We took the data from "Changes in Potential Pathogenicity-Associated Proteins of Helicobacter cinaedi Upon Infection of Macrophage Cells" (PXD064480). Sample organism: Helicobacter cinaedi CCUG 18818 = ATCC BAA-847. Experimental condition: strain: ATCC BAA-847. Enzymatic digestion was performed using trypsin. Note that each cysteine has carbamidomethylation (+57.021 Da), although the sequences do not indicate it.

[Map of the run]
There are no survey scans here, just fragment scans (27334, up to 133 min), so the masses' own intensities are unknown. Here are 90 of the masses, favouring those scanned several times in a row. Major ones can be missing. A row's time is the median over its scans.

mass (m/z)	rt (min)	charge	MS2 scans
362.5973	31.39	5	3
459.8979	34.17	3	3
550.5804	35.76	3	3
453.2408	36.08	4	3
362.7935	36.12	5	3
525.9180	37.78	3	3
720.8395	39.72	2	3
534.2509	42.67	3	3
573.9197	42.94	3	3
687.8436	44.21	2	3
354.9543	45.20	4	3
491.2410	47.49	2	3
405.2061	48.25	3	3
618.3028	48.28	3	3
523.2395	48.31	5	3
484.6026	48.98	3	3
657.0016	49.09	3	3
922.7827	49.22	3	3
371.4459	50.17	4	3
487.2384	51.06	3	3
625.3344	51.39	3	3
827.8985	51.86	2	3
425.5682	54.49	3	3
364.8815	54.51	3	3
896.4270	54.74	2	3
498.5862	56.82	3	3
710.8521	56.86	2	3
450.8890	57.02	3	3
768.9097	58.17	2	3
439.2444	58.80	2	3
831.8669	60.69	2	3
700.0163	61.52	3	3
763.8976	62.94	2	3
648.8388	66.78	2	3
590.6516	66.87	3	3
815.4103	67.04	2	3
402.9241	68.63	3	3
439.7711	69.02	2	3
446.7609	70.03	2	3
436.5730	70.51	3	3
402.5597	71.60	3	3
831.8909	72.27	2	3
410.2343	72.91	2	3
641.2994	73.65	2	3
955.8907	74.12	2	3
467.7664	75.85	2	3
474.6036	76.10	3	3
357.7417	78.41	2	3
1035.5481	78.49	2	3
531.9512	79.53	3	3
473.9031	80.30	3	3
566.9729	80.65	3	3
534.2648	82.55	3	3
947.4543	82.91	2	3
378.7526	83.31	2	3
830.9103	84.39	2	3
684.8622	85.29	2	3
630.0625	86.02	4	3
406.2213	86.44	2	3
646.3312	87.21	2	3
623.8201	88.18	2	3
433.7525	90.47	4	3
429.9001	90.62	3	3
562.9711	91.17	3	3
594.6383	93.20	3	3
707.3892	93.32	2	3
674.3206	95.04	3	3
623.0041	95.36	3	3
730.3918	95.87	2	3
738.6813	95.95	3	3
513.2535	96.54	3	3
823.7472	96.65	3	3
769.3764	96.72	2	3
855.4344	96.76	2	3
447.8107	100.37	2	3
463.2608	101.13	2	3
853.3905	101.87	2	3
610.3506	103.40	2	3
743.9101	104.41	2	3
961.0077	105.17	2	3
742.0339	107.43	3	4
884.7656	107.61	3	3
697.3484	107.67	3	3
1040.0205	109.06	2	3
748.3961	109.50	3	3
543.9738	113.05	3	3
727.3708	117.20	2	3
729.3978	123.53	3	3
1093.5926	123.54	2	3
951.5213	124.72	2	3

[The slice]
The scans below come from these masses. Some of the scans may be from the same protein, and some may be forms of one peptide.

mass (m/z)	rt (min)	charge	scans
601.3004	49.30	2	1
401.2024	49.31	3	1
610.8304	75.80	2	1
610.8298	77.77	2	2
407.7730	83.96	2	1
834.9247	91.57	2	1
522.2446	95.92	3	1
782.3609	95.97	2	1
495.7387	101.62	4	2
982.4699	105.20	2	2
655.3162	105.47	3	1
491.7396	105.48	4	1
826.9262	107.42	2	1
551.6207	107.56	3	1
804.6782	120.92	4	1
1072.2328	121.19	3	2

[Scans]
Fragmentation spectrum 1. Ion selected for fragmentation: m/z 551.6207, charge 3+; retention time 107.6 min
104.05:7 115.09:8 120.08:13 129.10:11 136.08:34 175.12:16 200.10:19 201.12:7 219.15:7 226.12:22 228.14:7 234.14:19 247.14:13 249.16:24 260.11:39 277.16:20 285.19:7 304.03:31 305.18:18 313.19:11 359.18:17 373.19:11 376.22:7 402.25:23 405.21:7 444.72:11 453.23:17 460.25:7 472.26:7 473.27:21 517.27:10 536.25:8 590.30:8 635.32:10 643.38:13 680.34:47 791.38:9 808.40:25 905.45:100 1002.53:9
Peptide matches: {"YLMQVIPQYDNIR": 0.99}
From: 2,3,4,5-tetrahydropyridine-2,6-dicarboxylate N-succinyltransferase (dapD, A0AAI8MPJ1)
Fragment matches:
y(1)	175.12
y(3)	402.25
y(4)	517.27
y(5)	680.34
y(6)	808.40
y(7)	905.45
y(7) 2+	453.23
b(2)	277.16
b(4)	536.25
b(5)	635.32
y(6)-NH3	791.38
y(7)-NH3 2+	444.72
a(2)	249.16
int(PQ)	226.12
int(QV)	228.14
int(MQ)	260.11
int(MQV)	359.18
int(LMQ)	373.19
int(LMQV)	472.26
immonium M	104.05
immonium Y	136.08

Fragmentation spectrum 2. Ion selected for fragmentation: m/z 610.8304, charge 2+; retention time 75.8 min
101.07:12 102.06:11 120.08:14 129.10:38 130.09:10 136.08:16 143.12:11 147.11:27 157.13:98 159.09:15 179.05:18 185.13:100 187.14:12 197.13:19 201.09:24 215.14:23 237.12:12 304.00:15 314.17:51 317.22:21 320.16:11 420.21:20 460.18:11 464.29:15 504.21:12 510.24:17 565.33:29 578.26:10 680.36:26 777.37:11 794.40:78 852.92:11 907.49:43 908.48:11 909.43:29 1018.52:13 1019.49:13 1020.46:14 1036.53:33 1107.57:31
Peptide matches: {"IAEINDTFAVK": 0.99}
From: 2,3,4,5-tetrahydropyridine-2,6-dicarboxylate N-succinyltransferase (dapD, A0AAI8MPJ1)
Fragment matches:
y(1)	147.11
y(3)	317.22
y(4)	464.29
y(5)	565.33
y(6)	680.36
y(7)	794.40
y(8)	907.49
y(9)	1036.53
y(10)	1107.57
b(2)	185.13
b(3)	314.17
y(1)-H2O	129.10
y(1)-NH3	130.09
y(7)-NH3	777.37
y(9)-H2O	1018.52
y(9)-NH3	1019.49
a(2)	157.13
int(AE)	201.09
int(TFA)	320.16
immonium E	102.06
immonium F	120.08

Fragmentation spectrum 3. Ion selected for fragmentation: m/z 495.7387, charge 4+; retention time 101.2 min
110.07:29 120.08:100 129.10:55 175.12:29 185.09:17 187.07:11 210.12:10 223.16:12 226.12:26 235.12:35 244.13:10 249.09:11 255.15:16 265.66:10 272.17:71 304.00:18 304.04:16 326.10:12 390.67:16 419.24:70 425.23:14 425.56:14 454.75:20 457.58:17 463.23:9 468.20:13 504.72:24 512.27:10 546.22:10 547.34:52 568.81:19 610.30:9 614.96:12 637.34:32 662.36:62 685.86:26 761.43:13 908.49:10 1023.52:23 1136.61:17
Peptide matches: {"M[Oxidation]EGEFPHIDFVDKFPR": 0.99}
From: 2,3,4,5-tetrahydropyridine-2,6-dicarboxylate N-succinyltransferase (dapD, A0AAI8MPJ1)
Fragment matches:
y(1)	175.12
y(2)	272.17
y(3)	419.24
y(3) 2+	210.12
y(4)	547.34
y(5)	662.36
y(6)	761.43
y(7)	908.49
y(7) 2+	454.75
y(8)	1023.52
y(8) 2+	512.27
y(9)	1136.61
y(9) 2+	568.81
y(10) 2+	637.34
y(10) 3+	425.23
y(11) 2+	685.86
y(11) 3+	457.58
y(2)-NH3	255.15
y(4)-NH3 2+	265.66
b(5)-CH4SO	546.22
a(2)	249.09
int(EG)	187.07
int(PH)	235.12
int(DK)	244.13
int(PHID)	463.23
int(PHIDF)	610.30
immonium H	110.07
immonium F	120.08
y(10) 3+ 13C	425.56

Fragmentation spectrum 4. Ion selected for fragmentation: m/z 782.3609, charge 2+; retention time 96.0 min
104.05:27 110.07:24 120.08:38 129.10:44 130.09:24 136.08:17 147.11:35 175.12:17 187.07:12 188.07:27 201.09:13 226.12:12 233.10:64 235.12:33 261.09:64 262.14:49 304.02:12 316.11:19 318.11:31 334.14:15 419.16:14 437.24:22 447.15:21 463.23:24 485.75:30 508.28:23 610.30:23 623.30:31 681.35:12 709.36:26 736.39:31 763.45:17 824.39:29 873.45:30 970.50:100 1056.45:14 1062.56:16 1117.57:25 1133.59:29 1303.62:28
Peptide matches: {"MEGEFPHIDFVDK": 0.99}
From: 2,3,4,5-tetrahydropyridine-2,6-dicarboxylate N-succinyltransferase (dapD, A0AAI8MPJ1)
Fragment matches:
y(1)	147.11
y(2)	262.14
y(4)	508.28
y(5)	623.30
y(6)	736.39
y(7)	873.45
y(8)	970.50
y(8) 2+	485.75
y(9)	1117.57
y(11)	1303.62
b(2)	261.09
b(3)	318.11
b(4)	447.15
b(9)	1056.45
y(1)-H2O	129.10
y(1)-NH3	130.09
a(2)	233.10
a(4)	419.16
int(EG)	187.07
int(PH)	235.12
int(EGE)	316.11
int(GEF)	334.14
int(PHID)	463.23
int(PHIDF)	610.30
int(PHIDFV)	709.36
immonium M	104.05
immonium H	110.07
immonium F	120.08

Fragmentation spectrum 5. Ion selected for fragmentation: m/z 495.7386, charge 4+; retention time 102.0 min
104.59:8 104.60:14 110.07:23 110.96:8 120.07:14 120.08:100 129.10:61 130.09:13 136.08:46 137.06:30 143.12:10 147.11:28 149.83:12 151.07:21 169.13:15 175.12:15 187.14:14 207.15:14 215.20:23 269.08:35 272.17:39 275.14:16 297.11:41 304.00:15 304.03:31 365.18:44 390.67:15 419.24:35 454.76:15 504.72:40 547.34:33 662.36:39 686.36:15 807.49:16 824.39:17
Same precursor as scan 3. Shared peaks include scan 3's y(1), y(2), y(3), y(4), y(5) and y(7) 2+.
Peptide matches: {"M[Oxidation]EGEFPHIDFVDKFPR": 0.90}
From: 2,3,4,5-tetrahydropyridine-2,6-dicarboxylate N-succinyltransferase (dapD, A0AAI8MPJ1)
Fragment matches:
y(1)	175.12
y(2)	272.17
y(3)	419.24
y(4)	547.34
y(5)	662.36
y(7) 2+	454.76
immonium H	110.07
immonium F	120.08

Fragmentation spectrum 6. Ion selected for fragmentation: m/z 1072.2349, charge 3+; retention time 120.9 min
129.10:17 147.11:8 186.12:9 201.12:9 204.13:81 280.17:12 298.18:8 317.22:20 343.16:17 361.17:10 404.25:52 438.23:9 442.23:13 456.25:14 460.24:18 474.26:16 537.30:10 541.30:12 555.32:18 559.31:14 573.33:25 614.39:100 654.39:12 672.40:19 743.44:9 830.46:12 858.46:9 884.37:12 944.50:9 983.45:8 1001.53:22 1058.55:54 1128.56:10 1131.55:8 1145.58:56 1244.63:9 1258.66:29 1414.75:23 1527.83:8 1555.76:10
Peptide matches: {"ISSSVVVGEGTDIGGGASILGVLSGGNSEPISIGK selected as M+1": 0.99}
From: 2,3,4,5-tetrahydropyridine-2,6-dicarboxylate N-succinyltransferase (dapD, A0AAI8MPJ1)
Fragment matches:
y(1)	147.11
y(2)	204.13
y(3)	317.22
y(4)	404.25
y(6)	614.39
y(8)	830.46
y(9)	944.50
y(10)	1001.53
y(11)	1058.55
y(12)	1145.58
y(13)	1258.66
y(15)	1414.75
y(16)	1527.83
b(2)	201.12
b(5)	474.26
b(6)	573.33
b(9)	858.46
b(12)	1131.55
b(13)	1244.63
y(1)-H2O	129.10
y(2)-H2O	186.12
y(12)-NH3	1128.56
b(5)-H2O	456.25
b(6)-H2O	555.32
b(18)-H2O	1555.76
int(PIS-H2O)	280.17
int(PIS)	298.18
int(VGEG)	343.16
int(SSSV)	361.17

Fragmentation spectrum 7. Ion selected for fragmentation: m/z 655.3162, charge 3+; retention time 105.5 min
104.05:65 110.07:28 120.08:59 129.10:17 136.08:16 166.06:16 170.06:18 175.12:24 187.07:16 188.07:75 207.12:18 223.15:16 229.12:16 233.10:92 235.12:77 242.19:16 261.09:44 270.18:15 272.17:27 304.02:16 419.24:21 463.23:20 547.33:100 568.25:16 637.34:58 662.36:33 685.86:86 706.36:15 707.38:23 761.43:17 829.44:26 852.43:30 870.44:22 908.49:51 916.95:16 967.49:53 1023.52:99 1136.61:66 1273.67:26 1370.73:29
Against scan 5, this peptide measures about 16.00 Da lighter. Recurring here: scan 5's y(1), y(2), y(3), y(4) and y(5).
Peptide matches: {"MEGEFPHIDFVDKFPR": 0.99}
From: 2,3,4,5-tetrahydropyridine-2,6-dicarboxylate N-succinyltransferase (dapD, A0AAI8MPJ1)
Fragment matches:
y(1)	175.12
y(2)	272.17
y(3)	419.24
y(4)	547.33
y(5)	662.36
y(6)	761.43
y(7)	908.49
y(8)	1023.52
y(9)	1136.61
y(10)	1273.67
y(10) 2+	637.34
y(11)	1370.73
y(11) 2+	685.86
y(14) 2+	852.43
y(15) 2+	916.95
b(2)	261.09
a(2)	233.10
int(EG)	187.07
int(PH-CO)	207.12
int(ID)	229.12
int(PH)	235.12
int(PHID)	463.23
immonium M	104.05
immonium H	110.07
immonium F	120.08

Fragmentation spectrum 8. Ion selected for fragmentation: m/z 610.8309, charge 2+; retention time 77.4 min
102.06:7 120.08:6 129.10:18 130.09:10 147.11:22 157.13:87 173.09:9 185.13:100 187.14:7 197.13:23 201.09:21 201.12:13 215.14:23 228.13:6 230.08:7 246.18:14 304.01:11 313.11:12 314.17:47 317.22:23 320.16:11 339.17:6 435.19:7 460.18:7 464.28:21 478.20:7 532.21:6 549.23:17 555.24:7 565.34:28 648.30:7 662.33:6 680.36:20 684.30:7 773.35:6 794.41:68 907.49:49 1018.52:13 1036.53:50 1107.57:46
Same precursor as scan 2, but 2 min later. Recurring here: that scan's y(3), y(4), y(5), y(6), y(7), y(8), y(9) and y(10).
Peptide matches: {"IAEINDTFAVK": 0.99}
From: 2,3,4,5-tetrahydropyridine-2,6-dicarboxylate N-succinyltransferase (dapD, A0AAI8MPJ1)
Fragment matches:
y(1)	147.11
y(2)	246.18
y(3)	317.22
y(4)	464.28
y(5)	565.34
y(6)	680.36
y(7)	794.41
y(8)	907.49
y(9)	1036.53
y(10)	1107.57
b(2)	185.13
b(3)	314.17
y(1)-H2O	129.10
y(1)-NH3	130.09
y(9)-H2O	1018.52
a(2)	157.13
int(AE-CO)	173.09
int(AE)	201.09
int(IN)	228.13
int(ND)	230.08
int(TFA)	320.16
int(DTFA)	435.19
int(NDTF)	478.20
immonium E	102.06
immonium F	120.08

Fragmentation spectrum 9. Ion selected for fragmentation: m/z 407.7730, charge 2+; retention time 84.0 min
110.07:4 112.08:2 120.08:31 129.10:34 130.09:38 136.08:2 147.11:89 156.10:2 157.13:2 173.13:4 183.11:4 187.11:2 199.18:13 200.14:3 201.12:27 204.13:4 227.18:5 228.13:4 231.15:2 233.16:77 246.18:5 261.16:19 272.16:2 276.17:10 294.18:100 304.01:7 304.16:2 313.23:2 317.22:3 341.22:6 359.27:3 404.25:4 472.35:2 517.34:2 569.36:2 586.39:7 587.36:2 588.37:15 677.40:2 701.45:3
Peptide matches: {"LLALSLGK": 0.99}
From: 2,3,4,5-tetrahydropyridine-2,6-dicarboxylate N-succinyltransferase (dapD, A0AAI8MPJ1)
Fragment matches:
y(1)	147.11
y(2)	204.13
y(3)	317.22
y(4)	404.25
y(5)	517.34
y(6)	588.37
y(7)	701.45
b(2)	227.18
y(1)-H2O	129.10
y(1)-NH3	130.09
y(2)-NH3	187.11
a(2)	199.18
int(ALS)	272.16

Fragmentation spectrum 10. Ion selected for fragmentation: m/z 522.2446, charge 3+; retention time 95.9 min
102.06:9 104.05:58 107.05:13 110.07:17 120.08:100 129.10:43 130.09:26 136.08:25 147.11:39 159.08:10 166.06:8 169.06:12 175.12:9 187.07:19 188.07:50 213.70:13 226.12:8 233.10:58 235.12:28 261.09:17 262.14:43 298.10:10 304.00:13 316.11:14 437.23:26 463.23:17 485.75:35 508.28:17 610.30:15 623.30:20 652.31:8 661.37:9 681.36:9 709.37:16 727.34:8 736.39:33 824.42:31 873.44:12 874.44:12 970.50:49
Peptide matches: {"MEGEFPHIDFVDK selected as M+1": 0.99}
From: 2,3,4,5-tetrahydropyridine-2,6-dicarboxylate N-succinyltransferase (dapD, A0AAI8MPJ1)
Fragment matches:
y(1)	147.11
y(2)	262.14
y(4)	508.28
y(5)	623.30
y(6)	736.39
y(7)	873.44
y(7) 2+	437.23
y(8)	970.50
y(8) 2+	485.75
b(2)	261.09
y(1)-H2O	129.10
y(1)-NH3	130.09
a(2)	233.10
int(EG-CO)	159.08
int(EG-H2O)	169.06
int(EG)	187.07
int(PH)	235.12
int(EGE-H2O)	298.10
int(EGE)	316.11
int(PHID)	463.23
int(PHIDF)	610.30
int(PHIDFV)	709.37
immonium E	102.06
immonium M	104.05
immonium H	110.07
immonium F	120.08
y(7) 13C	874.44

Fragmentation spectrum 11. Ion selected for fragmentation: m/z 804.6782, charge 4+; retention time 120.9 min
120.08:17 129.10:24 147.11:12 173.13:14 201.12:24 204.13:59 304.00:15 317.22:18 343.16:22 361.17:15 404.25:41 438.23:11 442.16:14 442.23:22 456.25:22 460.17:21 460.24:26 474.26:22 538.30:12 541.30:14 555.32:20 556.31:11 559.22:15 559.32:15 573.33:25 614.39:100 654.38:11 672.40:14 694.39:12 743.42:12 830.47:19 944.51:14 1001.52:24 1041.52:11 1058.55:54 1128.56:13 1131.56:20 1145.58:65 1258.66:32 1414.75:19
Peptide matches: {"ISSSVVVGEGTDIGGGASILGVLSGGNSEPISIGK selected as M+2": 0.99}
From: 2,3,4,5-tetrahydropyridine-2,6-dicarboxylate N-succinyltransferase (dapD, A0AAI8MPJ1)
Fragment matches:
y(1)	147.11
y(2)	204.13
y(3)	317.22
y(4)	404.25
y(6)	614.39
y(7)	743.42
y(8)	830.47
y(9)	944.51
y(10)	1001.52
y(11)	1058.55
y(12)	1145.58
y(13)	1258.66
y(15)	1414.75
b(2)	201.12
b(5)	474.26
b(6)	573.33
b(7)	672.40
b(12)	1131.56
y(1)-H2O	129.10
y(11)-NH3	1041.52
y(12)-NH3	1128.56
b(5)-H2O	456.25
b(6)-H2O	555.32
b(7)-H2O	654.38
a(2)	173.13
int(VGEG)	343.16
int(SSSV)	361.17

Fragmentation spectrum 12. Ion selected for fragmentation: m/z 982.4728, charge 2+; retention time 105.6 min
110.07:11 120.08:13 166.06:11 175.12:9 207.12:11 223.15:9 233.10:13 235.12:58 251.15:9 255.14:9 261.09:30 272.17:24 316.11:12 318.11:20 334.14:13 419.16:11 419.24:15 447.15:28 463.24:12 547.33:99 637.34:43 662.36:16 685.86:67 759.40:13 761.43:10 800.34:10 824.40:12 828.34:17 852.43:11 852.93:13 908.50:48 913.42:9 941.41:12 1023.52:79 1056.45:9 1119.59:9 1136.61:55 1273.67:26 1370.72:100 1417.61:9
Same neutral mass as scan 7, in a different charge state and at about the same time. Shared peaks include scan 7's y(7), y(8), y(9), y(10), y(10) 2+, y(11), y(11) 2+ and y(14) 2+.
Peptide matches: {"MEGEFPHIDFVDKFPR": 0.99}
From: 2,3,4,5-tetrahydropyridine-2,6-dicarboxylate N-succinyltransferase (dapD, A0AAI8MPJ1)
Fragment matches:
y(1)	175.12
y(2)	272.17
y(3)	419.24
y(4)	547.33
y(5)	662.36
y(6)	761.43
y(7)	908.50
y(8)	1023.52
y(9)	1136.61
y(10)	1273.67
y(10) 2+	637.34
y(11)	1370.72
y(11) 2+	685.86
y(12) 2+	759.40
y(14) 2+	852.43
b(2)	261.09
b(3)	318.11
b(4)	447.15
b(7)	828.34
b(8)	941.41
b(9)	1056.45
b(12)	1417.61
y(2)-NH3	255.14
y(9)-NH3	1119.59
a(2)	233.10
a(4)	419.16
a(7)	800.34
a(8)	913.42
int(PH-CO)	207.12
int(HI-CO)	223.15
int(PH)	235.12
int(HI)	251.15
int(EGE)	316.11
int(GEF)	334.14
immonium H	110.07
immonium F	120.08
y(14) 2+ 13C	852.93

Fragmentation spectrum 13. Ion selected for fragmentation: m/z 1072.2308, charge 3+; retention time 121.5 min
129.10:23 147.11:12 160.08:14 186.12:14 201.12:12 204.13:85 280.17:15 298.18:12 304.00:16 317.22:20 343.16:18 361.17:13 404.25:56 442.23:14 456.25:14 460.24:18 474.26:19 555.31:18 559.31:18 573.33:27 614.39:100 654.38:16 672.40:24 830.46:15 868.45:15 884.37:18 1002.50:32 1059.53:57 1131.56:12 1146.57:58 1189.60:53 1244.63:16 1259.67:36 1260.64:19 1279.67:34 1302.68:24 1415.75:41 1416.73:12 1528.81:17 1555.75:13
Peptide matches: {"ISSSVVVGEGTDIGGGASILGVLSGGN[Deamidated]SEPISIGK": 0.95}
From: 2,3,4,5-tetrahydropyridine-2,6-dicarboxylate N-succinyltransferase (dapD, A0AAI8MPJ1)
Fragment matches:
y(1)	147.11
y(2)	204.13
y(3)	317.22
y(4)	404.25
y(6)	614.39
y(8)	830.46
y(10)	1002.50
y(11)	1059.53
y(12)	1146.57
y(13)	1259.67
y(15)	1415.75
y(16)	1528.81
b(2)	201.12
b(5)	474.26
b(6)	573.33
b(7)	672.40
b(12)	1131.56
b(13)	1244.63
y(1)-H2O	129.10
y(2)-H2O	186.12
b(5)-H2O	456.25
b(6)-H2O	555.31
b(7)-H2O	654.38
b(18)-H2O	1555.75
int(PIS-H2O)	280.17
int(PIS)	298.18
int(VGEG)	343.16
int(SSSV)	361.17

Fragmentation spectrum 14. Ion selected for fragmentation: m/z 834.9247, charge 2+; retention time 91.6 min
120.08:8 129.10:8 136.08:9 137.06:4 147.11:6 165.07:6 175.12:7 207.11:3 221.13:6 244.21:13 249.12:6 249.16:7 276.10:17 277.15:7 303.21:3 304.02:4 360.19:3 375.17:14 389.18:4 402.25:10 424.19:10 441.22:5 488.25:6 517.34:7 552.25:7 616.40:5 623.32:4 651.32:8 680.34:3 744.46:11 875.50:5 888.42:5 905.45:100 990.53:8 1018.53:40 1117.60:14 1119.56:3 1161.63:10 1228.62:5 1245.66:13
Against scan 1, this peptide measures about 15.99 Da heavier. Shared peaks include scan 1's b(2), y(1), y(3), y(5) and y(7). Moved by the same mass: that scan's b(4) to 552.25, b(5) to 651.32.
Peptide matches: {"YLM[Oxidation]QVIPQYDNIR": 0.99}
From: 2,3,4,5-tetrahydropyridine-2,6-dicarboxylate N-succinyltransferase (dapD, A0AAI8MPJ1)
Fragment matches:
y(1)	175.12
y(3)	402.25
y(5)	680.34
y(7)	905.45
y(8)	1018.53
y(9)	1117.60
y(10)	1245.66
b(2)	277.15
b(3)	424.19
b(4)	552.25
b(5)	651.32
y(7)-NH3	888.42
b(3)-CH4SO	360.19
b(4)-CH4SO	488.25
a(2)	249.16
a(5)	623.32
int(M[Oxidation]Q)	276.10
int(M[Oxidation]QV)	375.17
int(LM[Oxidation]Q)	389.18
immonium Y	136.08

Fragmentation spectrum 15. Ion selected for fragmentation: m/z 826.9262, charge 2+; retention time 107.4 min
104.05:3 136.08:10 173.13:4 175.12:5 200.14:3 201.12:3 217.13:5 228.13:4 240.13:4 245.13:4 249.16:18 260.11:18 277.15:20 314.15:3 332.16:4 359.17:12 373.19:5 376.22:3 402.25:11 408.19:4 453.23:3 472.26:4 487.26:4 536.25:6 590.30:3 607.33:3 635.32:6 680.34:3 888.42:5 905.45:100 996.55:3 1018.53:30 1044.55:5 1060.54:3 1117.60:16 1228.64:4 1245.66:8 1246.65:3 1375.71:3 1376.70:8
The same neutral mass as scan 1, in a different charge state and at about the same time. Recurring here: scan 1's b(2), b(4), b(5), y(1), y(3), y(5), y(7) and y(7) 2+.
Peptide matches: {"YLMQVIPQYDNIR": 0.99}
From: 2,3,4,5-tetrahydropyridine-2,6-dicarboxylate N-succinyltransferase (dapD, A0AAI8MPJ1)
Fragment matches:
y(1)	175.12
y(3)	402.25
y(5)	680.34
y(7)	905.45
y(7) 2+	453.23
y(8)	1018.53
y(9)	1117.60
y(10)	1245.66
y(11)	1376.70
b(2)	277.15
b(3)	408.19
b(4)	536.25
b(5)	635.32
y(7)-NH3	888.42
y(10)-NH3	1228.64
a(2)	249.16
a(5)	607.33
int(QV-CO)	200.14
int(QV)	228.13
int(MQ)	260.11
int(MQV)	359.17
int(LMQ)	373.19
int(LMQV)	472.26
immonium M	104.05
immonium Y	136.08

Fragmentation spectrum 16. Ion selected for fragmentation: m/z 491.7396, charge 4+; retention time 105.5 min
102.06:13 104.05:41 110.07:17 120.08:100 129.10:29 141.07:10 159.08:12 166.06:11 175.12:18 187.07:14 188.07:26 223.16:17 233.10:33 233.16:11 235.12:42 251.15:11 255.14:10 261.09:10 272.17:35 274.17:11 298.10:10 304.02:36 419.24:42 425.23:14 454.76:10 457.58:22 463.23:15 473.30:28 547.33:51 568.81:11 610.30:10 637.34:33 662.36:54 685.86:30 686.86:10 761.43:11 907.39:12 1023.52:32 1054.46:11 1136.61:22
Same neutral mass as scan 12, at another charge and at about the same time. Shared peaks include scan 12's y(3), y(4), y(5), y(6), y(8), y(9), y(10) 2+ and y(11) 2+.
Peptide matches: {"MEGEFPHIDFVDKFPR": 0.99}
From: 2,3,4,5-tetrahydropyridine-2,6-dicarboxylate N-succinyltransferase (dapD, A0AAI8MPJ1)
Fragment matches:
y(1)	175.12
y(2)	272.17
y(3)	419.24
y(4)	547.33
y(4) 2+	274.17
y(5)	662.36
y(6)	761.43
y(7) 2+	454.76
y(8)	1023.52
y(9)	1136.61
y(9) 2+	568.81
y(10) 2+	637.34
y(10) 3+	425.23
y(11) 2+	685.86
y(11) 3+	457.58
b(2)	261.09
y(2)-NH3	255.14
a(2)	233.10
int(EG-CO)	159.08
int(EG)	187.07
int(HI-CO)	223.16
int(PH)	235.12
int(HI)	251.15
int(PHID)	463.23
int(PHIDF)	610.30
immonium E	102.06
immonium M	104.05
immonium H	110.07
immonium F	120.08

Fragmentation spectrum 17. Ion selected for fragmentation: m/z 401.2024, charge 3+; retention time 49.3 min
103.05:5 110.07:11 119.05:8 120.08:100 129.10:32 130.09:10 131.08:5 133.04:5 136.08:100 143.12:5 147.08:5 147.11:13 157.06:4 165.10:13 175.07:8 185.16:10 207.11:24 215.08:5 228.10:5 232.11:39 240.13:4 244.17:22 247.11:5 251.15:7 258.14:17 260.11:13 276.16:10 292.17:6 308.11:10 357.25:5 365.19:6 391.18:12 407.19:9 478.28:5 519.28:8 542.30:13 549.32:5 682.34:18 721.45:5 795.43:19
Peptide matches: {"FCVIYKDEK": 0.99}
From: 2,3,4,5-tetrahydropyridine-2,6-dicarboxylate N-succinyltransferase (dapD, A0AAI8MPJ1)
Fragment matches:
y(1)	147.11
y(2)	276.16
y(3)	391.18
y(4)	519.28
y(5)	682.34
y(6)	795.43
b(2)	308.11
y(1)-H2O	129.10
y(1)-NH3	130.09
y(2)-H2O	258.14
int(CV-CO)	232.11
int(CV)	260.11
int(YK)	292.17
immonium F	120.08
immonium C(cam)	133.04
immonium Y	136.08

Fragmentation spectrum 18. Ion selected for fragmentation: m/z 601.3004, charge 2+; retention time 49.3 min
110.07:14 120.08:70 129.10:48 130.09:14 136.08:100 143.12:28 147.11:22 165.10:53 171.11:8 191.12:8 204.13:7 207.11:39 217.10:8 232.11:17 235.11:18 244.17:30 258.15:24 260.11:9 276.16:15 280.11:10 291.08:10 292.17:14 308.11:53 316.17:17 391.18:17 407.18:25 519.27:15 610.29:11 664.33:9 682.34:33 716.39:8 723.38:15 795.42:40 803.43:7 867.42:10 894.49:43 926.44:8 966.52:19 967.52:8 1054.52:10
Same neutral mass as scan 17, in a different charge state and at about the same time. The peaks in common include scan 17's b(2), y(1), y(2), y(3), y(4), y(5) and y(6).
Peptide matches: {"FCVIYKDEK": 0.99}
From: 2,3,4,5-tetrahydropyridine-2,6-dicarboxylate N-succinyltransferase (dapD, A0AAI8MPJ1)
Fragment matches:
y(1)	147.11
y(2)	276.16
y(3)	391.18
y(4)	519.27
y(5)	682.34
y(6)	795.42
y(7)	894.49
y(8)	1054.52
b(2)	308.11
b(3)	407.18
b(7)	926.44
y(1)-H2O	129.10
y(1)-NH3	130.09
y(2)-H2O	258.15
y(5)-H2O	664.33
a(2)	280.11
int(CV-CO)	232.11
int(CV)	260.11
int(YK)	292.17
immonium F	120.08
immonium Y	136.08

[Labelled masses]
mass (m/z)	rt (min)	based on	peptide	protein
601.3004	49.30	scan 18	FCVIYKDEK	dapD
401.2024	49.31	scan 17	FCVIYKDEK	dapD
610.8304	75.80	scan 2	IAEINDTFAVK	dapD
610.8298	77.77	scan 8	IAEINDTFAVK	dapD
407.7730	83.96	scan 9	LLALSLGK	dapD
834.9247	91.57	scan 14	YLM[Oxidation]QVIPQYDNIR	dapD
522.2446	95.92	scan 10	MEGEFPHIDFVDK selected as M+1	dapD
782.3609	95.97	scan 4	MEGEFPHIDFVDK	dapD
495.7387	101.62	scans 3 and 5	M[Oxidation]EGEFPHIDFVDKFPR	dapD
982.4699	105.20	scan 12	MEGEFPHIDFVDKFPR	dapD
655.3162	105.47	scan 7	MEGEFPHIDFVDKFPR	dapD
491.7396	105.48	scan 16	MEGEFPHIDFVDKFPR	dapD
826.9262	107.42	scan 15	YLMQVIPQYDNIR	dapD
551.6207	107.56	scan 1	YLMQVIPQYDNIR	dapD
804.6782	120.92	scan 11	ISSSVVVGEGTDIGGGASILGVLSGGNSEPISIGK selected as M+2	dapD
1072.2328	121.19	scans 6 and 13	ISSSVVVGEGTDIGGGASILGVLSGGNSEPISIGK selected as M+1	dapD

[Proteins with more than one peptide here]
- Scans 1, 2, 3, 4, 5, 6, 7, 8, 9, 10, 11, 12, 13, 14, 15, 16, 17 and 18: 7 peptides of 2,3,4,5-tetrahydropyridine-2,6-dicarboxylate N-succinyltransferase (dapD, A0AAI8MPJ1). These scans cover residues 136-144, 155-162, 202-230, 273-307 and 349-359 of its 402 residues.